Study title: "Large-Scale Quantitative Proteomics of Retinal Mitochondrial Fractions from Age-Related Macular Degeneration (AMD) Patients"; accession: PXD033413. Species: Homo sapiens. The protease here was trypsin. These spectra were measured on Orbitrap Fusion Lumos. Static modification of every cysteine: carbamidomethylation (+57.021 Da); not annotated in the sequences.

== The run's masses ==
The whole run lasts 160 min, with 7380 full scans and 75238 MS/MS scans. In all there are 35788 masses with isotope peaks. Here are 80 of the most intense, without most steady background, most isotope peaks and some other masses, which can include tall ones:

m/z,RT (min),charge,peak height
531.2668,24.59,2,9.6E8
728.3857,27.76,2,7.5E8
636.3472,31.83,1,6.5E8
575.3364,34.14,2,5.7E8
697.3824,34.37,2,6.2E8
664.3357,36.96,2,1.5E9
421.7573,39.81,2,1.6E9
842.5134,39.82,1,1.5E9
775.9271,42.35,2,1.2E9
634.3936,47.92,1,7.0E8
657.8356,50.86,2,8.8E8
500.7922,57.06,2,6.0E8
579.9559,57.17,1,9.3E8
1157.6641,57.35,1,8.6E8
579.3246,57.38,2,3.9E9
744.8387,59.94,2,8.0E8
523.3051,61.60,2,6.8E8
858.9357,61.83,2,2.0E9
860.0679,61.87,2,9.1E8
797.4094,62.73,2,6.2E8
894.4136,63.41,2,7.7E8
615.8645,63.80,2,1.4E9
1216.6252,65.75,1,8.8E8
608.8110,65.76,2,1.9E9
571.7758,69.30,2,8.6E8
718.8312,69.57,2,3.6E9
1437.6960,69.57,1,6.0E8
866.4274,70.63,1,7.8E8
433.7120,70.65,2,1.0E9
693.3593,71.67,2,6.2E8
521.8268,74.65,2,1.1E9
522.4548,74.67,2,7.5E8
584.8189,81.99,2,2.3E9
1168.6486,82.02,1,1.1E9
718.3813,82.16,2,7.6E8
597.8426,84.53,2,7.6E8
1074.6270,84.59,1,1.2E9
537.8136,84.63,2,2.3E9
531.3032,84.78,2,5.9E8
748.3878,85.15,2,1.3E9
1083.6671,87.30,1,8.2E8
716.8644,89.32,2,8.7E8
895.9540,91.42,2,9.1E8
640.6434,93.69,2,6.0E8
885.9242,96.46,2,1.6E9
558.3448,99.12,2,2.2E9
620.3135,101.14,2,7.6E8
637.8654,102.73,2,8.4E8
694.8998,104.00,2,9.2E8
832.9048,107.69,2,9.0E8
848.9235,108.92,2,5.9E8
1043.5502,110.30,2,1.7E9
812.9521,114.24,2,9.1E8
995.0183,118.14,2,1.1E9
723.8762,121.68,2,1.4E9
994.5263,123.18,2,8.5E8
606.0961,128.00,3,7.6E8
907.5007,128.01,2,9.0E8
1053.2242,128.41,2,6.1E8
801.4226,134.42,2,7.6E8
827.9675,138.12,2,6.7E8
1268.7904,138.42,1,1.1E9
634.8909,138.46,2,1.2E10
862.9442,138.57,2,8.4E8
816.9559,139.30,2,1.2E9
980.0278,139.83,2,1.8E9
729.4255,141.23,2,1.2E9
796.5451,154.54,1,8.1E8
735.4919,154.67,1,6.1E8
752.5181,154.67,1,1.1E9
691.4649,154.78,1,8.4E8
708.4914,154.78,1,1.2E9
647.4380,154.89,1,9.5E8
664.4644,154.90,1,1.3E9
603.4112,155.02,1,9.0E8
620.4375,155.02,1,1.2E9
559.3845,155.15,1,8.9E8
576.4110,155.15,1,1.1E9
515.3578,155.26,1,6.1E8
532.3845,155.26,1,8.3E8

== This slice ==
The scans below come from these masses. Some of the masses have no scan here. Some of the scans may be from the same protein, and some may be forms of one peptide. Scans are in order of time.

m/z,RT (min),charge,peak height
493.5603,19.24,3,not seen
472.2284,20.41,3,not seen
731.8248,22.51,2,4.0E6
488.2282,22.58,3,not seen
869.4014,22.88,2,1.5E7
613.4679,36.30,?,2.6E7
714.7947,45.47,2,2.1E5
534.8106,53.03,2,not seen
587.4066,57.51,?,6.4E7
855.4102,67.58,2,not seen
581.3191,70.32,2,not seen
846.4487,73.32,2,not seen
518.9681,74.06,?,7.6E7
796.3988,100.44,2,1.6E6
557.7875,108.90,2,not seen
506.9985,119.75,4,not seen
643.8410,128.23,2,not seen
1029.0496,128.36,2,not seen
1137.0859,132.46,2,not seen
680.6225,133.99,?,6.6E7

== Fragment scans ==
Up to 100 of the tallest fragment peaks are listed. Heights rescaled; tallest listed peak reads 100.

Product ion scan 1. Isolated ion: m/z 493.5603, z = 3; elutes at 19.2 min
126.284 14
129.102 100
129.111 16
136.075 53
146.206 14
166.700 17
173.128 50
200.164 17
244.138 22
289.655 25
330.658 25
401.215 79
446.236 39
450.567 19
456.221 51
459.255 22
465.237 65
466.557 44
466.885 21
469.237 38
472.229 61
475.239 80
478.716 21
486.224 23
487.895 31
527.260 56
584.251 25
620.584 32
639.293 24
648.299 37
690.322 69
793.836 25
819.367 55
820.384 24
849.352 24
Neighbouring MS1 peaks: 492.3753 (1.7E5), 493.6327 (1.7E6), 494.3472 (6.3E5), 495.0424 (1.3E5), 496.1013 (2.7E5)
Peptide matches:
- SRPDAYEHTQM(+15.99)K	99%
What each peak is:
| m/z | ion |
|---|---|
| 330.658 | y(5)++ |
| 244.138 | b(2) +SR |
| 456.221 | b(4) +PD |
| 527.260 | b(5) +A |
| 690.322 | b(6) +Y |
| 819.367 | b(7) +E |
| 478.716 | b(8)++ +H |
| 129.102 | y(1)-H2O |
| 459.255 | y(4)-CH4SO |
| 472.229 | parent-CH4SO+++ |
| 487.895 | parent-NH3+++ |
| 136.075 | Imm-Y |

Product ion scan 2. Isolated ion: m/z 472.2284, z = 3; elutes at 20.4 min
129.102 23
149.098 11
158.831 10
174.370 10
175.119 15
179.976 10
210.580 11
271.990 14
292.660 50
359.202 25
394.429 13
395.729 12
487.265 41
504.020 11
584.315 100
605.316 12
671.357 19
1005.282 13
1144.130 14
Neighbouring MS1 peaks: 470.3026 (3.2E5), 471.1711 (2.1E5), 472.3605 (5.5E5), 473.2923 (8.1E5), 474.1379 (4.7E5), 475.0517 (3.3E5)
Peptide matches:
- CTKPQESPGAPSR	90%
What each peak is:
| m/z | ion |
|---|---|
| 175.119 | y(1) +R |
| 359.202 | y(3) +PS |
| 487.265 | y(5) +GA |
| 584.315 | y(6) +P |
| 292.660 | y(6)++ |
| 671.357 | y(7) +S |

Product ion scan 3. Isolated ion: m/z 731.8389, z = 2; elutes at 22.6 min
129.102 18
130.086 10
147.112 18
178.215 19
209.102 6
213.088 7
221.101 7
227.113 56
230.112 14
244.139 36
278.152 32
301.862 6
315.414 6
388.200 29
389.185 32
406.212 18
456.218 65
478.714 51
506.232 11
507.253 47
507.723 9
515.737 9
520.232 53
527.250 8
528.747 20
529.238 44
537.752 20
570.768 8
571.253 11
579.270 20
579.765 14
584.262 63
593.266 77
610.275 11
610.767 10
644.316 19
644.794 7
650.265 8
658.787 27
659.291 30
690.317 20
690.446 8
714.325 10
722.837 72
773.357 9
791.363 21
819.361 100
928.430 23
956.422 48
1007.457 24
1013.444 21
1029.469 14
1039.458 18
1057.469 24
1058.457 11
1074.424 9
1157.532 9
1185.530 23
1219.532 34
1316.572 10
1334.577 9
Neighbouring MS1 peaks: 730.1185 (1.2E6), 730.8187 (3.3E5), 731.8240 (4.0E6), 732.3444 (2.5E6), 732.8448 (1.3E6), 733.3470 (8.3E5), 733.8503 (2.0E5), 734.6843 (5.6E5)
Relative to scan 1, this peptide measures about 16.00 Da lighter. Shared peaks include scan 1's b(2), b(4), b(5), b(6), b(7) and b(8)++.
Peptide matches:
- SRPDAYEHTQMK	99%
What each peak is:
| m/z | ion |
|---|---|
| 147.112 | y(1) +K |
| 278.152 | y(2) +M |
| 406.212 | y(3) +Q |
| 507.253 | y(4) +T |
| 644.316 | y(5) +H |
| 773.357 | y(6) +E |
| 1007.457 | y(8) +AY |
| 1219.532 | y(10) +PD |
| 610.275 | y(10)++ |
| 244.139 | b(2) +SR |
| 456.218 | b(4) +PD |
| 527.250 | b(5) +A |
| 690.317 | b(6) +Y |
| 819.361 | b(7) +E |
| 956.422 | b(8) +H |
| 478.714 | b(8)++ |
| 1057.469 | b(9) +T |
| 529.238 | b(9)++ |
| 1185.530 | b(10) +Q |
| 593.266 | b(10)++ |
| 1316.572 | b(11) +M |
| 658.787 | b(11)++ |
| 129.102 | y(1)-H2O |
| 130.086 | y(1)-NH3 |
| 388.200 | y(3)-H2O |
| 389.185 | y(3)-NH3 |
| 227.113 | b(2)-NH3 |
| 1039.458 | b(9)-H2O |
| 520.232 | b(9)-H2O++ |
| 584.262 | b(10)-H2O++ |
| 650.265 | b(11)-NH3++ |
| 791.363 | a(7) |
| 928.430 | a(8) |
| 1029.469 | a(9) |
| 1157.532 | a(10) |
| 722.837 | parent-H2O++ |
| 213.088 | internal PD |
| 230.112 | internal TQ |
| 659.291 | b(11)++ isotope |

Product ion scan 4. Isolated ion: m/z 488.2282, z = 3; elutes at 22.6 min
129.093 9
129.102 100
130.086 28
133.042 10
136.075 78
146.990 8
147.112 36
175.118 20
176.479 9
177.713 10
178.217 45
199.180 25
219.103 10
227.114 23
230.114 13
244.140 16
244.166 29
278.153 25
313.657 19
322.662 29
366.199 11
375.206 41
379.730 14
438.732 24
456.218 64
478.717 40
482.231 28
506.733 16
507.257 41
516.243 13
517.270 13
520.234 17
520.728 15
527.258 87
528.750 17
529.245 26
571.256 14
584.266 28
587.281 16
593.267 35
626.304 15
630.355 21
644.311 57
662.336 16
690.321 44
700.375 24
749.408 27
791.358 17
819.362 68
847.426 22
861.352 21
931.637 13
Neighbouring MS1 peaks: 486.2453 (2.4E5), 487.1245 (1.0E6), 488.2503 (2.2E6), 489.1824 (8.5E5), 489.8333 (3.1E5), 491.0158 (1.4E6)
The same neutral mass as scan 3, in a different charge state and at about the same time. Recurring here: that scan's b(7), b(8)++, b(9)++, b(10)++, y(1), y(2), y(4) and y(5).
Peptide matches:
- SRPDAYEHTQMK	99%
What each peak is:
| m/z | ion |
|---|---|
| 147.112 | y(1) +K |
| 278.153 | y(2) +M |
| 507.257 | y(4) +TQ |
| 644.311 | y(5) +H |
| 322.662 | y(5)++ |
| 244.140 | b(2) +SR |
| 456.218 | b(4) +PD |
| 527.258 | b(5) +A |
| 690.321 | b(6) +Y |
| 819.362 | b(7) +E |
| 478.717 | b(8)++ +H |
| 529.245 | b(9)++ +T |
| 593.267 | b(10)++ +Q |
| 129.102 | y(1)-H2O |
| 130.086 | y(1)-NH3 |
| 626.304 | y(5)-H2O |
| 313.657 | y(5)-H2O++ |
| 227.114 | b(2)-NH3 |
| 520.234 | b(9)-H2O++ |
| 520.728 | b(9)-NH3++ |
| 584.266 | b(10)-H2O++ |
| 482.231 | parent-H2O+++ |
| 230.114 | internal TQ |
| 136.075 | Imm-Y |

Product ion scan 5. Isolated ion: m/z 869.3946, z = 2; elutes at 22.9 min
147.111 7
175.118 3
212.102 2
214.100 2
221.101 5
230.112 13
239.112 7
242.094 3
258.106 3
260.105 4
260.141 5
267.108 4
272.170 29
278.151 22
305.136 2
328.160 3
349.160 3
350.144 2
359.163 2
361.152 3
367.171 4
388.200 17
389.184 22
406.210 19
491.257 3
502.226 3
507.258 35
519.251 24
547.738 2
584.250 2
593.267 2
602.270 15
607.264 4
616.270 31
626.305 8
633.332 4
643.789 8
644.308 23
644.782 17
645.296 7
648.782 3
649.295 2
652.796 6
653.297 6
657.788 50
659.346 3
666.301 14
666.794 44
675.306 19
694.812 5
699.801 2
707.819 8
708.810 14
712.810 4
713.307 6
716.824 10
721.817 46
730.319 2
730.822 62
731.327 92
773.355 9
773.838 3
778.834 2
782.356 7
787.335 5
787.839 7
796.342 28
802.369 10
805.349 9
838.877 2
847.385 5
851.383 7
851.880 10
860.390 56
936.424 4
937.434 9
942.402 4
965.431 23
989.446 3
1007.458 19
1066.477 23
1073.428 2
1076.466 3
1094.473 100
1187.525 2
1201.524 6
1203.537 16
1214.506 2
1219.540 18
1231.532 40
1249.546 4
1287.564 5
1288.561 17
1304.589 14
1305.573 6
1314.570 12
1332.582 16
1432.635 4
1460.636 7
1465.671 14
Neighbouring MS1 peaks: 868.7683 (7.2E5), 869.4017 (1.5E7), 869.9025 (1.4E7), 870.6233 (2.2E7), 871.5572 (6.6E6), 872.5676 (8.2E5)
Relative to scan 3, the neutral mass is about 275.11 Da heavier. The peaks in common include that scan's y(1), y(2), y(3), y(4), y(6), y(8) and y(10). Shifted by that mass: scan 3's b(2) to 519.251 (b(5) here), b(4) to 731.327 (b(7) here), b(5) to 802.369 (b(8) here), b(6) to 965.431 (b(9) here), b(7) to 1094.473 (b(10) here).
Peptide matches:
- SSTSRPDAYEHTQMK	99%
What each peak is:
| m/z | ion |
|---|---|
| 147.111 | y(1) +K |
| 278.151 | y(2) +M |
| 406.210 | y(3) +Q |
| 507.258 | y(4) +T |
| 773.355 | y(6) +EH |
| 936.424 | y(7) +Y |
| 1007.458 | y(8) +A |
| 1219.540 | y(10) +PD |
| 782.356 | y(13)++ +TSR |
| 519.251 | b(5) |
| 731.327 | b(7) +PD |
| 802.369 | b(8) +A |
| 965.431 | b(9) +Y |
| 1094.473 | b(10) +E |
| 547.738 | b(10)++ |
| 1231.532 | b(11) +H |
| 616.270 | b(11)++ |
| 1332.582 | b(12) +T |
| 666.794 | b(12)++ |
| 1460.636 | b(13) +Q |
| 730.822 | b(13)++ |
| 796.342 | b(14)++ +M |
| 260.141 | y(2)-H2O |
| 388.200 | y(3)-H2O |
| 389.184 | y(3)-NH3 |
| 626.305 | y(5)-H2O |
| 989.446 | y(8)-H2O |
| 1201.524 | y(10)-H2O |
| 258.106 | b(3)-H2O |
| 502.226 | b(5)-NH3 |
| 1076.466 | b(10)-H2O |
| 1214.506 | b(11)-NH3 |
| 607.264 | b(11)-H2O++ |
| 1314.570 | b(12)-H2O |
| 657.788 | b(12)-H2O++ |
| 721.817 | b(13)-H2O++ |
| 787.335 | b(14)-H2O++ |
| 491.257 | a(5) |
| 937.434 | a(9) |
| 1066.477 | a(10) |
| 1203.537 | a(11) |
| 1304.589 | a(12) |
| 1432.635 | a(13) |
| 860.390 | parent-H2O++ |
| 212.102 | internal TQ-H2O |
| 221.101 | internal HT-H2O |
| 230.112 | internal TQ |
| 239.112 | internal HT |
| 260.105 | internal QM |
| 267.108 | internal EH |
| 349.160 | internal HTQ-H2O |
| 361.152 | internal TQM |
| 367.171 | internal HTQ |
| 787.839 | b(14)-H2O++ isotope |

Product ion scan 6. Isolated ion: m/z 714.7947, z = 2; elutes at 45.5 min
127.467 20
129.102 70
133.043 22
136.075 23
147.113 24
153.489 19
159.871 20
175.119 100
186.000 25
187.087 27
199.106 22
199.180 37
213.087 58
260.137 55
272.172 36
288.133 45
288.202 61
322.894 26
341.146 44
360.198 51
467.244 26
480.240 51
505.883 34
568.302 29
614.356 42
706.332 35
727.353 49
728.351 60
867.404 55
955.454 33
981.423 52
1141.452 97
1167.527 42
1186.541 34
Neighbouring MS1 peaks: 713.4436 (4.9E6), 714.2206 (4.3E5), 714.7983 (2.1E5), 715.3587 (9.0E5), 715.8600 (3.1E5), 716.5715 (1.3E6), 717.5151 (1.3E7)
Peptide matches:
- TWCYDVEDGQR	75%
What each peak is:
| m/z | ion |
|---|---|
| 175.119 | y(1) +R |
| 360.198 | y(3) +GQ |
| 981.423 | y(8) |
| 1141.452 | y(9) +C |
| 288.133 | b(2) +TW |
| 260.137 | a(2) |
| 133.043 | Imm-C(cam) |
| 136.075 | Imm-Y |

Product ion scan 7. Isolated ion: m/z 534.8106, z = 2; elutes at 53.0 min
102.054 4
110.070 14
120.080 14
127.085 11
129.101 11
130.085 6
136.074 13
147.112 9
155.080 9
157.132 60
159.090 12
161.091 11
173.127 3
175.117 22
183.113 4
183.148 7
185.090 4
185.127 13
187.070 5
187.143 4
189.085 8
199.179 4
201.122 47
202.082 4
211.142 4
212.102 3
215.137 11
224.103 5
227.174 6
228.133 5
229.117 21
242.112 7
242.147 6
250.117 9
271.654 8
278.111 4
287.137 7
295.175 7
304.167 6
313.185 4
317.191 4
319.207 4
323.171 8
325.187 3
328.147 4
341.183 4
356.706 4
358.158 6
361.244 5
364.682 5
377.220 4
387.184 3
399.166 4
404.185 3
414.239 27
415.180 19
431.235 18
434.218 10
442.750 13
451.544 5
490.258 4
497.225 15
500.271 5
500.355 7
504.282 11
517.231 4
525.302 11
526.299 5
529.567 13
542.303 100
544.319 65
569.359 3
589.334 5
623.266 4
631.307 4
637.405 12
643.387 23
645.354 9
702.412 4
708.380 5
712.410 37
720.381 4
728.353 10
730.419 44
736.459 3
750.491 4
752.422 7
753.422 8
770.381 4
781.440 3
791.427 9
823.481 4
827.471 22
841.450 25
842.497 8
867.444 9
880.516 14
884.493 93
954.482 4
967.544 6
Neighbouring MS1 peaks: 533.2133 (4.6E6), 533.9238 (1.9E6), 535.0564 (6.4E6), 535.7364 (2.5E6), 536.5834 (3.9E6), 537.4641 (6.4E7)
Peptide matches:
- AIGPSVLNAAR	99%
What each peak is:
| m/z | ion |
|---|---|
| 175.117 | y(1) +R |
| 317.191 | y(3) +AA |
| 431.235 | y(4) +N |
| 544.319 | y(5) +L |
| 643.387 | y(6) +V |
| 730.419 | y(7) +S |
| 827.471 | y(8) +P |
| 414.239 | y(8)++ |
| 884.493 | y(9) +G |
| 442.750 | y(9)++ |
| 185.127 | b(2) +AI |
| 242.147 | b(3) +G |
| 525.302 | b(6) +PSV |
| 752.422 | b(8) +LN |
| 712.410 | y(7)-H2O |
| 356.706 | y(7)-H2O++ |
| 157.132 | a(2) |
| 526.299 | parent-NH3++ |
| 127.085 | internal GP-CO |
| 155.080 | internal GP |
| 185.090 | internal PS |
| 224.103 | internal GPS-H2O |
| 228.133 | internal LN |
| 242.112 | internal GPS |
| 341.183 | internal GPSV |

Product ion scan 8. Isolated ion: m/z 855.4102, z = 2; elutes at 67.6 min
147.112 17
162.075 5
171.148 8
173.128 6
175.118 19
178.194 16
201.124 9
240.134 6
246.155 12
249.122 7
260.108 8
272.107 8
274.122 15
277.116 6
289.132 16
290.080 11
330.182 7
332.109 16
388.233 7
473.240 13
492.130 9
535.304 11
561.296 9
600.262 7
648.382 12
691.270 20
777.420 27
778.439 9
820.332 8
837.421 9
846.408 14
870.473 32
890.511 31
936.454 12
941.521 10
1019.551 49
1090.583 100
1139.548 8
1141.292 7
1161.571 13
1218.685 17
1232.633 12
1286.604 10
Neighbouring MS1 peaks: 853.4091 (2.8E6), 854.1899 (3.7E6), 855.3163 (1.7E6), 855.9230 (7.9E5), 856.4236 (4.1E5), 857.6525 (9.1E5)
Peptide matches:
- SDECKAEIELFVNR	99%
What each peak is:
| m/z | ion |
|---|---|
| 175.118 | y(1) +R |
| 388.233 | y(3) +VN |
| 535.304 | y(4) +F |
| 648.382 | y(5) +L |
| 777.420 | y(6) +E |
| 890.511 | y(7) +I |
| 1019.551 | y(8) +E |
| 1090.583 | y(9) +A |
| 1218.685 | y(10) +K |
| 332.109 | b(3) +SDE |
| 492.130 | b(4) +C |
| 691.270 | b(6) +KA |
| 846.408 | parent-H2O++ |
| 289.132 | internal CK |
| 290.080 | internal EC |

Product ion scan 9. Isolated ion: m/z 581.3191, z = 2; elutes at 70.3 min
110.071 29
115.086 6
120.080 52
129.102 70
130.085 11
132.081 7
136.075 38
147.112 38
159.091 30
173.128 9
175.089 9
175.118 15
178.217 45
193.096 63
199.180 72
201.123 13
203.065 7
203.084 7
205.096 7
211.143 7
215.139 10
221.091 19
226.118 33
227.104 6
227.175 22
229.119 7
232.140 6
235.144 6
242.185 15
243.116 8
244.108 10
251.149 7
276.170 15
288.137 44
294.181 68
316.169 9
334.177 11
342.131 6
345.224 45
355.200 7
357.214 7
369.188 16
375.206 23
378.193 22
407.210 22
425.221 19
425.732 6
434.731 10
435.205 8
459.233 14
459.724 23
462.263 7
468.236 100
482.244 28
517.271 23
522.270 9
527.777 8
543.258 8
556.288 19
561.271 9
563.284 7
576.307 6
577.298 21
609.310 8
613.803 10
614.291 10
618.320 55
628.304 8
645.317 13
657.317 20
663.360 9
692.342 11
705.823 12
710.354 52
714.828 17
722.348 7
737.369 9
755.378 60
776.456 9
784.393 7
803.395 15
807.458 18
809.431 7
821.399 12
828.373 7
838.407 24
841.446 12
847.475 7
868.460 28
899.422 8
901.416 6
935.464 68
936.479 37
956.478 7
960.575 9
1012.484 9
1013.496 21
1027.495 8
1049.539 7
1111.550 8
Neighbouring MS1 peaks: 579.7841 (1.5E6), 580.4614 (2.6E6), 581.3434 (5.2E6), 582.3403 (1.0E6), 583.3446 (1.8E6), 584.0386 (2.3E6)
Peptide matches:
- LLPQTSFPMK	99%
What each peak is:
| m/z | ion |
|---|---|
| 147.112 | y(1) +K |
| 375.206 | y(3) +PM |
| 522.270 | y(4) +F |
| 609.310 | y(5) +S |
| 710.354 | y(6) +T |
| 838.407 | y(7) +Q |
| 935.464 | y(8) +P |
| 468.236 | y(8)++ |
| 227.175 | b(2) +LL |
| 129.102 | y(1)-H2O |
| 130.085 | y(1)-NH3 |
| 692.342 | y(6)-H2O |
| 459.233 | y(8)-H2O++ |
| 459.724 | y(8)-NH3++ |
| 199.180 | a(2) |
| 120.080 | Imm-F |

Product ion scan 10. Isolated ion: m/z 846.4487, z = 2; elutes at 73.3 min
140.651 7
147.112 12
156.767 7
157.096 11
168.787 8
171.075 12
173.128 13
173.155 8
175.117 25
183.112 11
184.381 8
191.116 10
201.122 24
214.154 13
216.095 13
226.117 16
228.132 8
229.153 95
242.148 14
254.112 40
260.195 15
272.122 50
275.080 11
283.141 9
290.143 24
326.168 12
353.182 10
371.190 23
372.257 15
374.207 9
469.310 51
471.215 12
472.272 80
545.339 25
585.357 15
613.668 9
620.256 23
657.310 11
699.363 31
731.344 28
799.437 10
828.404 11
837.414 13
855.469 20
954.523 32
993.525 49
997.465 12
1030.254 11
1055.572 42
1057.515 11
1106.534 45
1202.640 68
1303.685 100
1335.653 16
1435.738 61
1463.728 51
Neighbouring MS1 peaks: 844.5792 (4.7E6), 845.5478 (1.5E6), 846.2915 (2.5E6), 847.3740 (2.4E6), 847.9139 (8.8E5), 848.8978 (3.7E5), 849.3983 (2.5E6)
Peptide matches:
- STTVTFTVRPGTSQPI	90%
What each peak is:
| m/z | ion |
|---|---|
| 229.153 | y(2) +PI |
| 699.363 | y(7) |
| 855.469 | y(8) +R |
| 954.523 | y(9) +V |
| 1055.572 | y(10) +T |
| 1202.640 | y(11) +F |
| 1303.685 | y(12) +T |
| 837.414 | b(8) |
| 993.525 | b(9) +R |
| 1463.728 | b(14) |
| 171.075 | b(2)-H2O |
| 272.122 | b(3)-H2O |
| 371.190 | b(4)-H2O |
| 1435.738 | a(14) |
| 173.128 | internal TV-CO |
| 183.112 | internal TV-H2O |
| 201.122 | internal TV |
| 216.095 | internal SQ |
| 226.117 | internal QP |
| 471.215 | internal PGTSQ |

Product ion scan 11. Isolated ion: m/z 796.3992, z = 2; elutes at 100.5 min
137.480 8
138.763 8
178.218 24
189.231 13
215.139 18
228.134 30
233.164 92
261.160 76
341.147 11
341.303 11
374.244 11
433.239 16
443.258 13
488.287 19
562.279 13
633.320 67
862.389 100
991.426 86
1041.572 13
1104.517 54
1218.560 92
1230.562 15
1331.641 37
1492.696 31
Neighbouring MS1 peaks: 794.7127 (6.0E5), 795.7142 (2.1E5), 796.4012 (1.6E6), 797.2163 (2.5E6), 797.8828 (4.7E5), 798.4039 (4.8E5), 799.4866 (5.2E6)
Peptide matches:
- FLINLEGGDIREES	90%
What each peak is:
| m/z | ion |
|---|---|
| 633.320 | y(5) |
| 862.389 | y(8) +GGD |
| 991.426 | y(9) +E |
| 1104.517 | y(10) +L |
| 1218.560 | y(11) +N |
| 1331.641 | y(12) +I |
| 261.160 | b(2) +FL |
| 374.244 | b(3) +I |
| 488.287 | b(4) +N |
| 233.164 | a(2) |
| 228.134 | internal IN |

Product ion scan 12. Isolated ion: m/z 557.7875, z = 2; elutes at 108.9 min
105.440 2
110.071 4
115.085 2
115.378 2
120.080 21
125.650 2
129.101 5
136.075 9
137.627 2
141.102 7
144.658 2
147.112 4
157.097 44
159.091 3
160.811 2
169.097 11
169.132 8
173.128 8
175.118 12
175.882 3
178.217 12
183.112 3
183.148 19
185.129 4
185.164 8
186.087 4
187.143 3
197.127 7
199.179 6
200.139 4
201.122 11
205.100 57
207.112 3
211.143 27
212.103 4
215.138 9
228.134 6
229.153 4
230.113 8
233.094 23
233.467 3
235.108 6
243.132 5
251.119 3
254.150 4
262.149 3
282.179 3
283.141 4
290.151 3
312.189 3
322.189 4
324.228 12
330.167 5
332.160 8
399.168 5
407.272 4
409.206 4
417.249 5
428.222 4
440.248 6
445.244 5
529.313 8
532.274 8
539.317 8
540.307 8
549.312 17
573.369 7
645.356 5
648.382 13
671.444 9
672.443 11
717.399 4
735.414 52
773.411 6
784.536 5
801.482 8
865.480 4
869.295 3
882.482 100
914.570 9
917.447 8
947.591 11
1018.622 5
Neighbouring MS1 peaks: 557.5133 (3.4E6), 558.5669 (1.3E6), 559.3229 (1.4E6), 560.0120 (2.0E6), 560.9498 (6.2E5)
Peptide matches:
- TMFSVNLFR	99%
What each peak is:
| m/z | ion |
|---|---|
| 175.118 | y(1) +R |
| 322.189 | y(2) +F |
| 549.312 | y(4) +NL |
| 648.382 | y(5) +V |
| 735.414 | y(6) +S |
| 882.482 | y(7) +F |
| 233.094 | b(2) +TM |
| 717.399 | y(6)-H2O |
| 205.100 | a(2) |
| 120.080 | Imm-F |

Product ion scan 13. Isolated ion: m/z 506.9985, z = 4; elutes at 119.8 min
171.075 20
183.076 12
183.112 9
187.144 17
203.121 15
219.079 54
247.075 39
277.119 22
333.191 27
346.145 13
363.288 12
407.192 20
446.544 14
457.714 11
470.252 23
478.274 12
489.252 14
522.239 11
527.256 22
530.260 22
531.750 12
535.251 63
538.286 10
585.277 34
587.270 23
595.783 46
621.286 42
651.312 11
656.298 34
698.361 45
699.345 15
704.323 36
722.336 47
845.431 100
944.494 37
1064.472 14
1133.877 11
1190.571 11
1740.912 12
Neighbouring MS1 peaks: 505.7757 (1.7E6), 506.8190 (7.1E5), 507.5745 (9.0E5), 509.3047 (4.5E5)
Peptide matches:
- KYDVDTLDMVFLDHWK	99%
What each peak is:
| m/z | ion |
|---|---|
| 333.191 | y(2) +WK |
| 470.252 | y(3) +H |
| 585.277 | y(4) +D |
| 698.361 | y(5) +L |
| 845.431 | y(6) +F |
| 944.494 | y(7) +V |
| 1190.571 | y(9) +DM |
| 595.783 | y(9)++ |
| 407.192 | b(3) +KYD |
| 621.286 | b(5) +VD |
| 722.336 | b(6) +T |
| 587.270 | y(9)-NH3++ |
| 704.323 | b(6)-H2O |
| 1064.472 | b(9)-NH3 |
| 219.079 | internal DM-CO |
| 247.075 | internal DM |
| 346.145 | internal DMV |

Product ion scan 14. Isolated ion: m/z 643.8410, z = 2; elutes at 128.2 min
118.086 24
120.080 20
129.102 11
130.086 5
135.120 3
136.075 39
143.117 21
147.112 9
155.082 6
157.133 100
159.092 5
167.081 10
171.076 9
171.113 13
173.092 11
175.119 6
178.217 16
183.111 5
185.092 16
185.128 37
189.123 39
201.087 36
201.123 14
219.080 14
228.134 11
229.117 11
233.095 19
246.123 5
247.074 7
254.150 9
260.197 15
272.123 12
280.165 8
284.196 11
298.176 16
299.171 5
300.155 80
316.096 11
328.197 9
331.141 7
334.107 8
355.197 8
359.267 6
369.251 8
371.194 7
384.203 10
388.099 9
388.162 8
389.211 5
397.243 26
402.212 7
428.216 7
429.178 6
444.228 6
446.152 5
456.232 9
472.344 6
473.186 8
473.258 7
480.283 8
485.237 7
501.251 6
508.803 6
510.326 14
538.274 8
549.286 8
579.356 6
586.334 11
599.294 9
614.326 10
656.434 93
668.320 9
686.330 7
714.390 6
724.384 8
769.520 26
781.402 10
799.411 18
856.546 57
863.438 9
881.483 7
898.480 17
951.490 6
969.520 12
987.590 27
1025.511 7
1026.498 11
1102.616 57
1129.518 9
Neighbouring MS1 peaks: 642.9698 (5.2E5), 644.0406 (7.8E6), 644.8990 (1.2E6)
Peptide matches:
- GLLCGLGAGVAEAV	99%
What each peak is:
| m/z | ion |
|---|---|
| 118.086 | y(1) +V |
| 189.123 | y(2) +A |
| 171.113 | b(2) +GL |
| 284.196 | b(3) +L |
| 444.228 | b(4) +C |
| 501.251 | b(5) +G |
| 614.326 | b(6) +L |
| 799.411 | b(9) +GAG |
| 898.480 | b(10) +V |
| 969.520 | b(11) +A |
| 300.155 | y(3)-H2O |
| 371.194 | y(4)-H2O |
| 724.384 | b(8)-H2O |
| 781.402 | b(9)-H2O |
| 143.117 | a(2) |
| 586.334 | a(6) |
| 228.134 | internal GLG |
| 272.123 | internal AEA |
| 299.171 | internal GLGA |
| 331.141 | internal LCG |
| 388.162 | internal CGLG |

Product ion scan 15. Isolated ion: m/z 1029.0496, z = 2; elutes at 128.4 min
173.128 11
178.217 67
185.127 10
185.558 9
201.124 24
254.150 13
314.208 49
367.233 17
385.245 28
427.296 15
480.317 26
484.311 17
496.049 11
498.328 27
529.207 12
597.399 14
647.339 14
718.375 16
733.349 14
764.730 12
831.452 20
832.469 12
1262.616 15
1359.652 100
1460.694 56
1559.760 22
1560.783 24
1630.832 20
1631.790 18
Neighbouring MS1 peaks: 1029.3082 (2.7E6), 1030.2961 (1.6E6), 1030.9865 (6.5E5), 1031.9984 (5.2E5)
Peptide matches:
- SLILAVTPANMDLANSDALK	99%
What each peak is:
| m/z | ion |
|---|---|
| 647.339 | y(6) |
| 718.375 | y(7) +A |
| 831.452 | y(8) +L |
| 1262.616 | y(12) |
| 1359.652 | y(13) +P |
| 1460.694 | y(14) +T |
| 1559.760 | y(15) +V |
| 1630.832 | y(16) +A |
| 201.124 | b(2) +SL |
| 314.208 | b(3) +I |
| 427.296 | b(4) +L |
| 498.328 | b(5) +A |
| 597.399 | b(6) +V |
| 480.317 | b(5)-H2O |
| 173.128 | a(2) |
| 185.127 | internal LA |
| 385.245 | internal LAVT |
| 529.207 | internal PANMD |

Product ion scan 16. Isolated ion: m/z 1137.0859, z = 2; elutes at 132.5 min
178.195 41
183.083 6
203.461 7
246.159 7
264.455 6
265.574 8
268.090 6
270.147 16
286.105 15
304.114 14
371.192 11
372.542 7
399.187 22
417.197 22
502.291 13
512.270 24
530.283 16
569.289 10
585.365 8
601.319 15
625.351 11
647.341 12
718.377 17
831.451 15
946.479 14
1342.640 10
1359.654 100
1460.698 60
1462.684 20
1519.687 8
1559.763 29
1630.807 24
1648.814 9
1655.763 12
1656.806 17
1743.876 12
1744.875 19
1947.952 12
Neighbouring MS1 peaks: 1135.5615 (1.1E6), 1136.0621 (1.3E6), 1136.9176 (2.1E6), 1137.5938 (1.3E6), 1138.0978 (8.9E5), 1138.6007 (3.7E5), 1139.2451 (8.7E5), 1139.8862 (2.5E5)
Relative to scan 15, the neutral mass is about 216.07 Da heavier. Recurring here: scan 15's y(6), y(7), y(8), y(13), y(14), y(15) and y(16). Shifted by that mass: scan 15's b(2) to 417.197 (b(4) here), b(3) to 530.283 (b(5) here).
Peptide matches:
- ESSLILAVTPANMDLANSDALK	99%
What each peak is:
| m/z | ion |
|---|---|
| 647.341 | y(6) |
| 718.377 | y(7) +A |
| 831.451 | y(8) +L |
| 946.479 | y(9) +D |
| 1359.654 | y(13) |
| 1460.698 | y(14) +T |
| 1559.763 | y(15) +V |
| 1630.807 | y(16) +A |
| 1743.876 | y(17) +L |
| 304.114 | b(3) +ESS |
| 417.197 | b(4) +L |
| 530.283 | b(5) +I |
| 1342.640 | y(13)-NH3 |
| 286.105 | b(3)-H2O |
| 399.187 | b(4)-H2O |
| 512.270 | b(5)-H2O |
| 625.351 | b(6)-H2O |
| 270.147 | internal TPA |
| 1744.875 | y(17) isotope |

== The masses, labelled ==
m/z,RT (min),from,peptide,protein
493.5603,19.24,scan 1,SRPDAYEHTQM(+15.99)K,BCAP29
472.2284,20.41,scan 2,CTKPQESPGAPSR,FAM162A
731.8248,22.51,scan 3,SRPDAYEHTQMK,BCAP29
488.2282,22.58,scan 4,SRPDAYEHTQMK,BCAP29
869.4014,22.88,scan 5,SSTSRPDAYEHTQMK,BCAP29
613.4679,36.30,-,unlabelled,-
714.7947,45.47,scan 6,TWCYDVEDGQR (uncertain),"TM9SF2, if the peptide is right"
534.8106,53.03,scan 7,AIGPSVLNAAR,IARS2
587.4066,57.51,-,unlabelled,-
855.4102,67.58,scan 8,SDECKAEIELFVNR,TM9SF2
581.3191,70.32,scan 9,LLPQTSFPMK,IARS2
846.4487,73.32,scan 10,STTVTFTVRPGTSQPI,SHANK2
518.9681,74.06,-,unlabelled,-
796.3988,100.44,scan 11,FLINLEGGDIREES,IARS2
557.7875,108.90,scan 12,TMFSVNLFR,PPP2R5D
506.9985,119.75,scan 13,KYDVDTLDMVFLDHWK,COMT
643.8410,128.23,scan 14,GLLCGLGAGVAEAV,SLC25A1
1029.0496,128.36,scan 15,SLILAVTPANMDLANSDALK,DNM2
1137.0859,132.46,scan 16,ESSLILAVTPANMDLANSDALK,DNM2
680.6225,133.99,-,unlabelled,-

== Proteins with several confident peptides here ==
- Scans 1, 3, 4 and 5: 2 peptides of B-cell receptor-associated protein 29 (BCAP29, Q9UHQ4). These scans cover residues 82-96 of its 241 residues.
- Scans 7, 9 and 11: 3 peptides of Isoleucine--tRNA ligase, mitochondrial (IARS2, Q9NSE4). These scans cover residues 65-74, 710-720 and 960-973 of its 1012 residues.
- Scans 15 and 16: 2 peptides of Dynamin-2 (DNM2, P50570). These scans cover residues 167-188 of its 870 residues.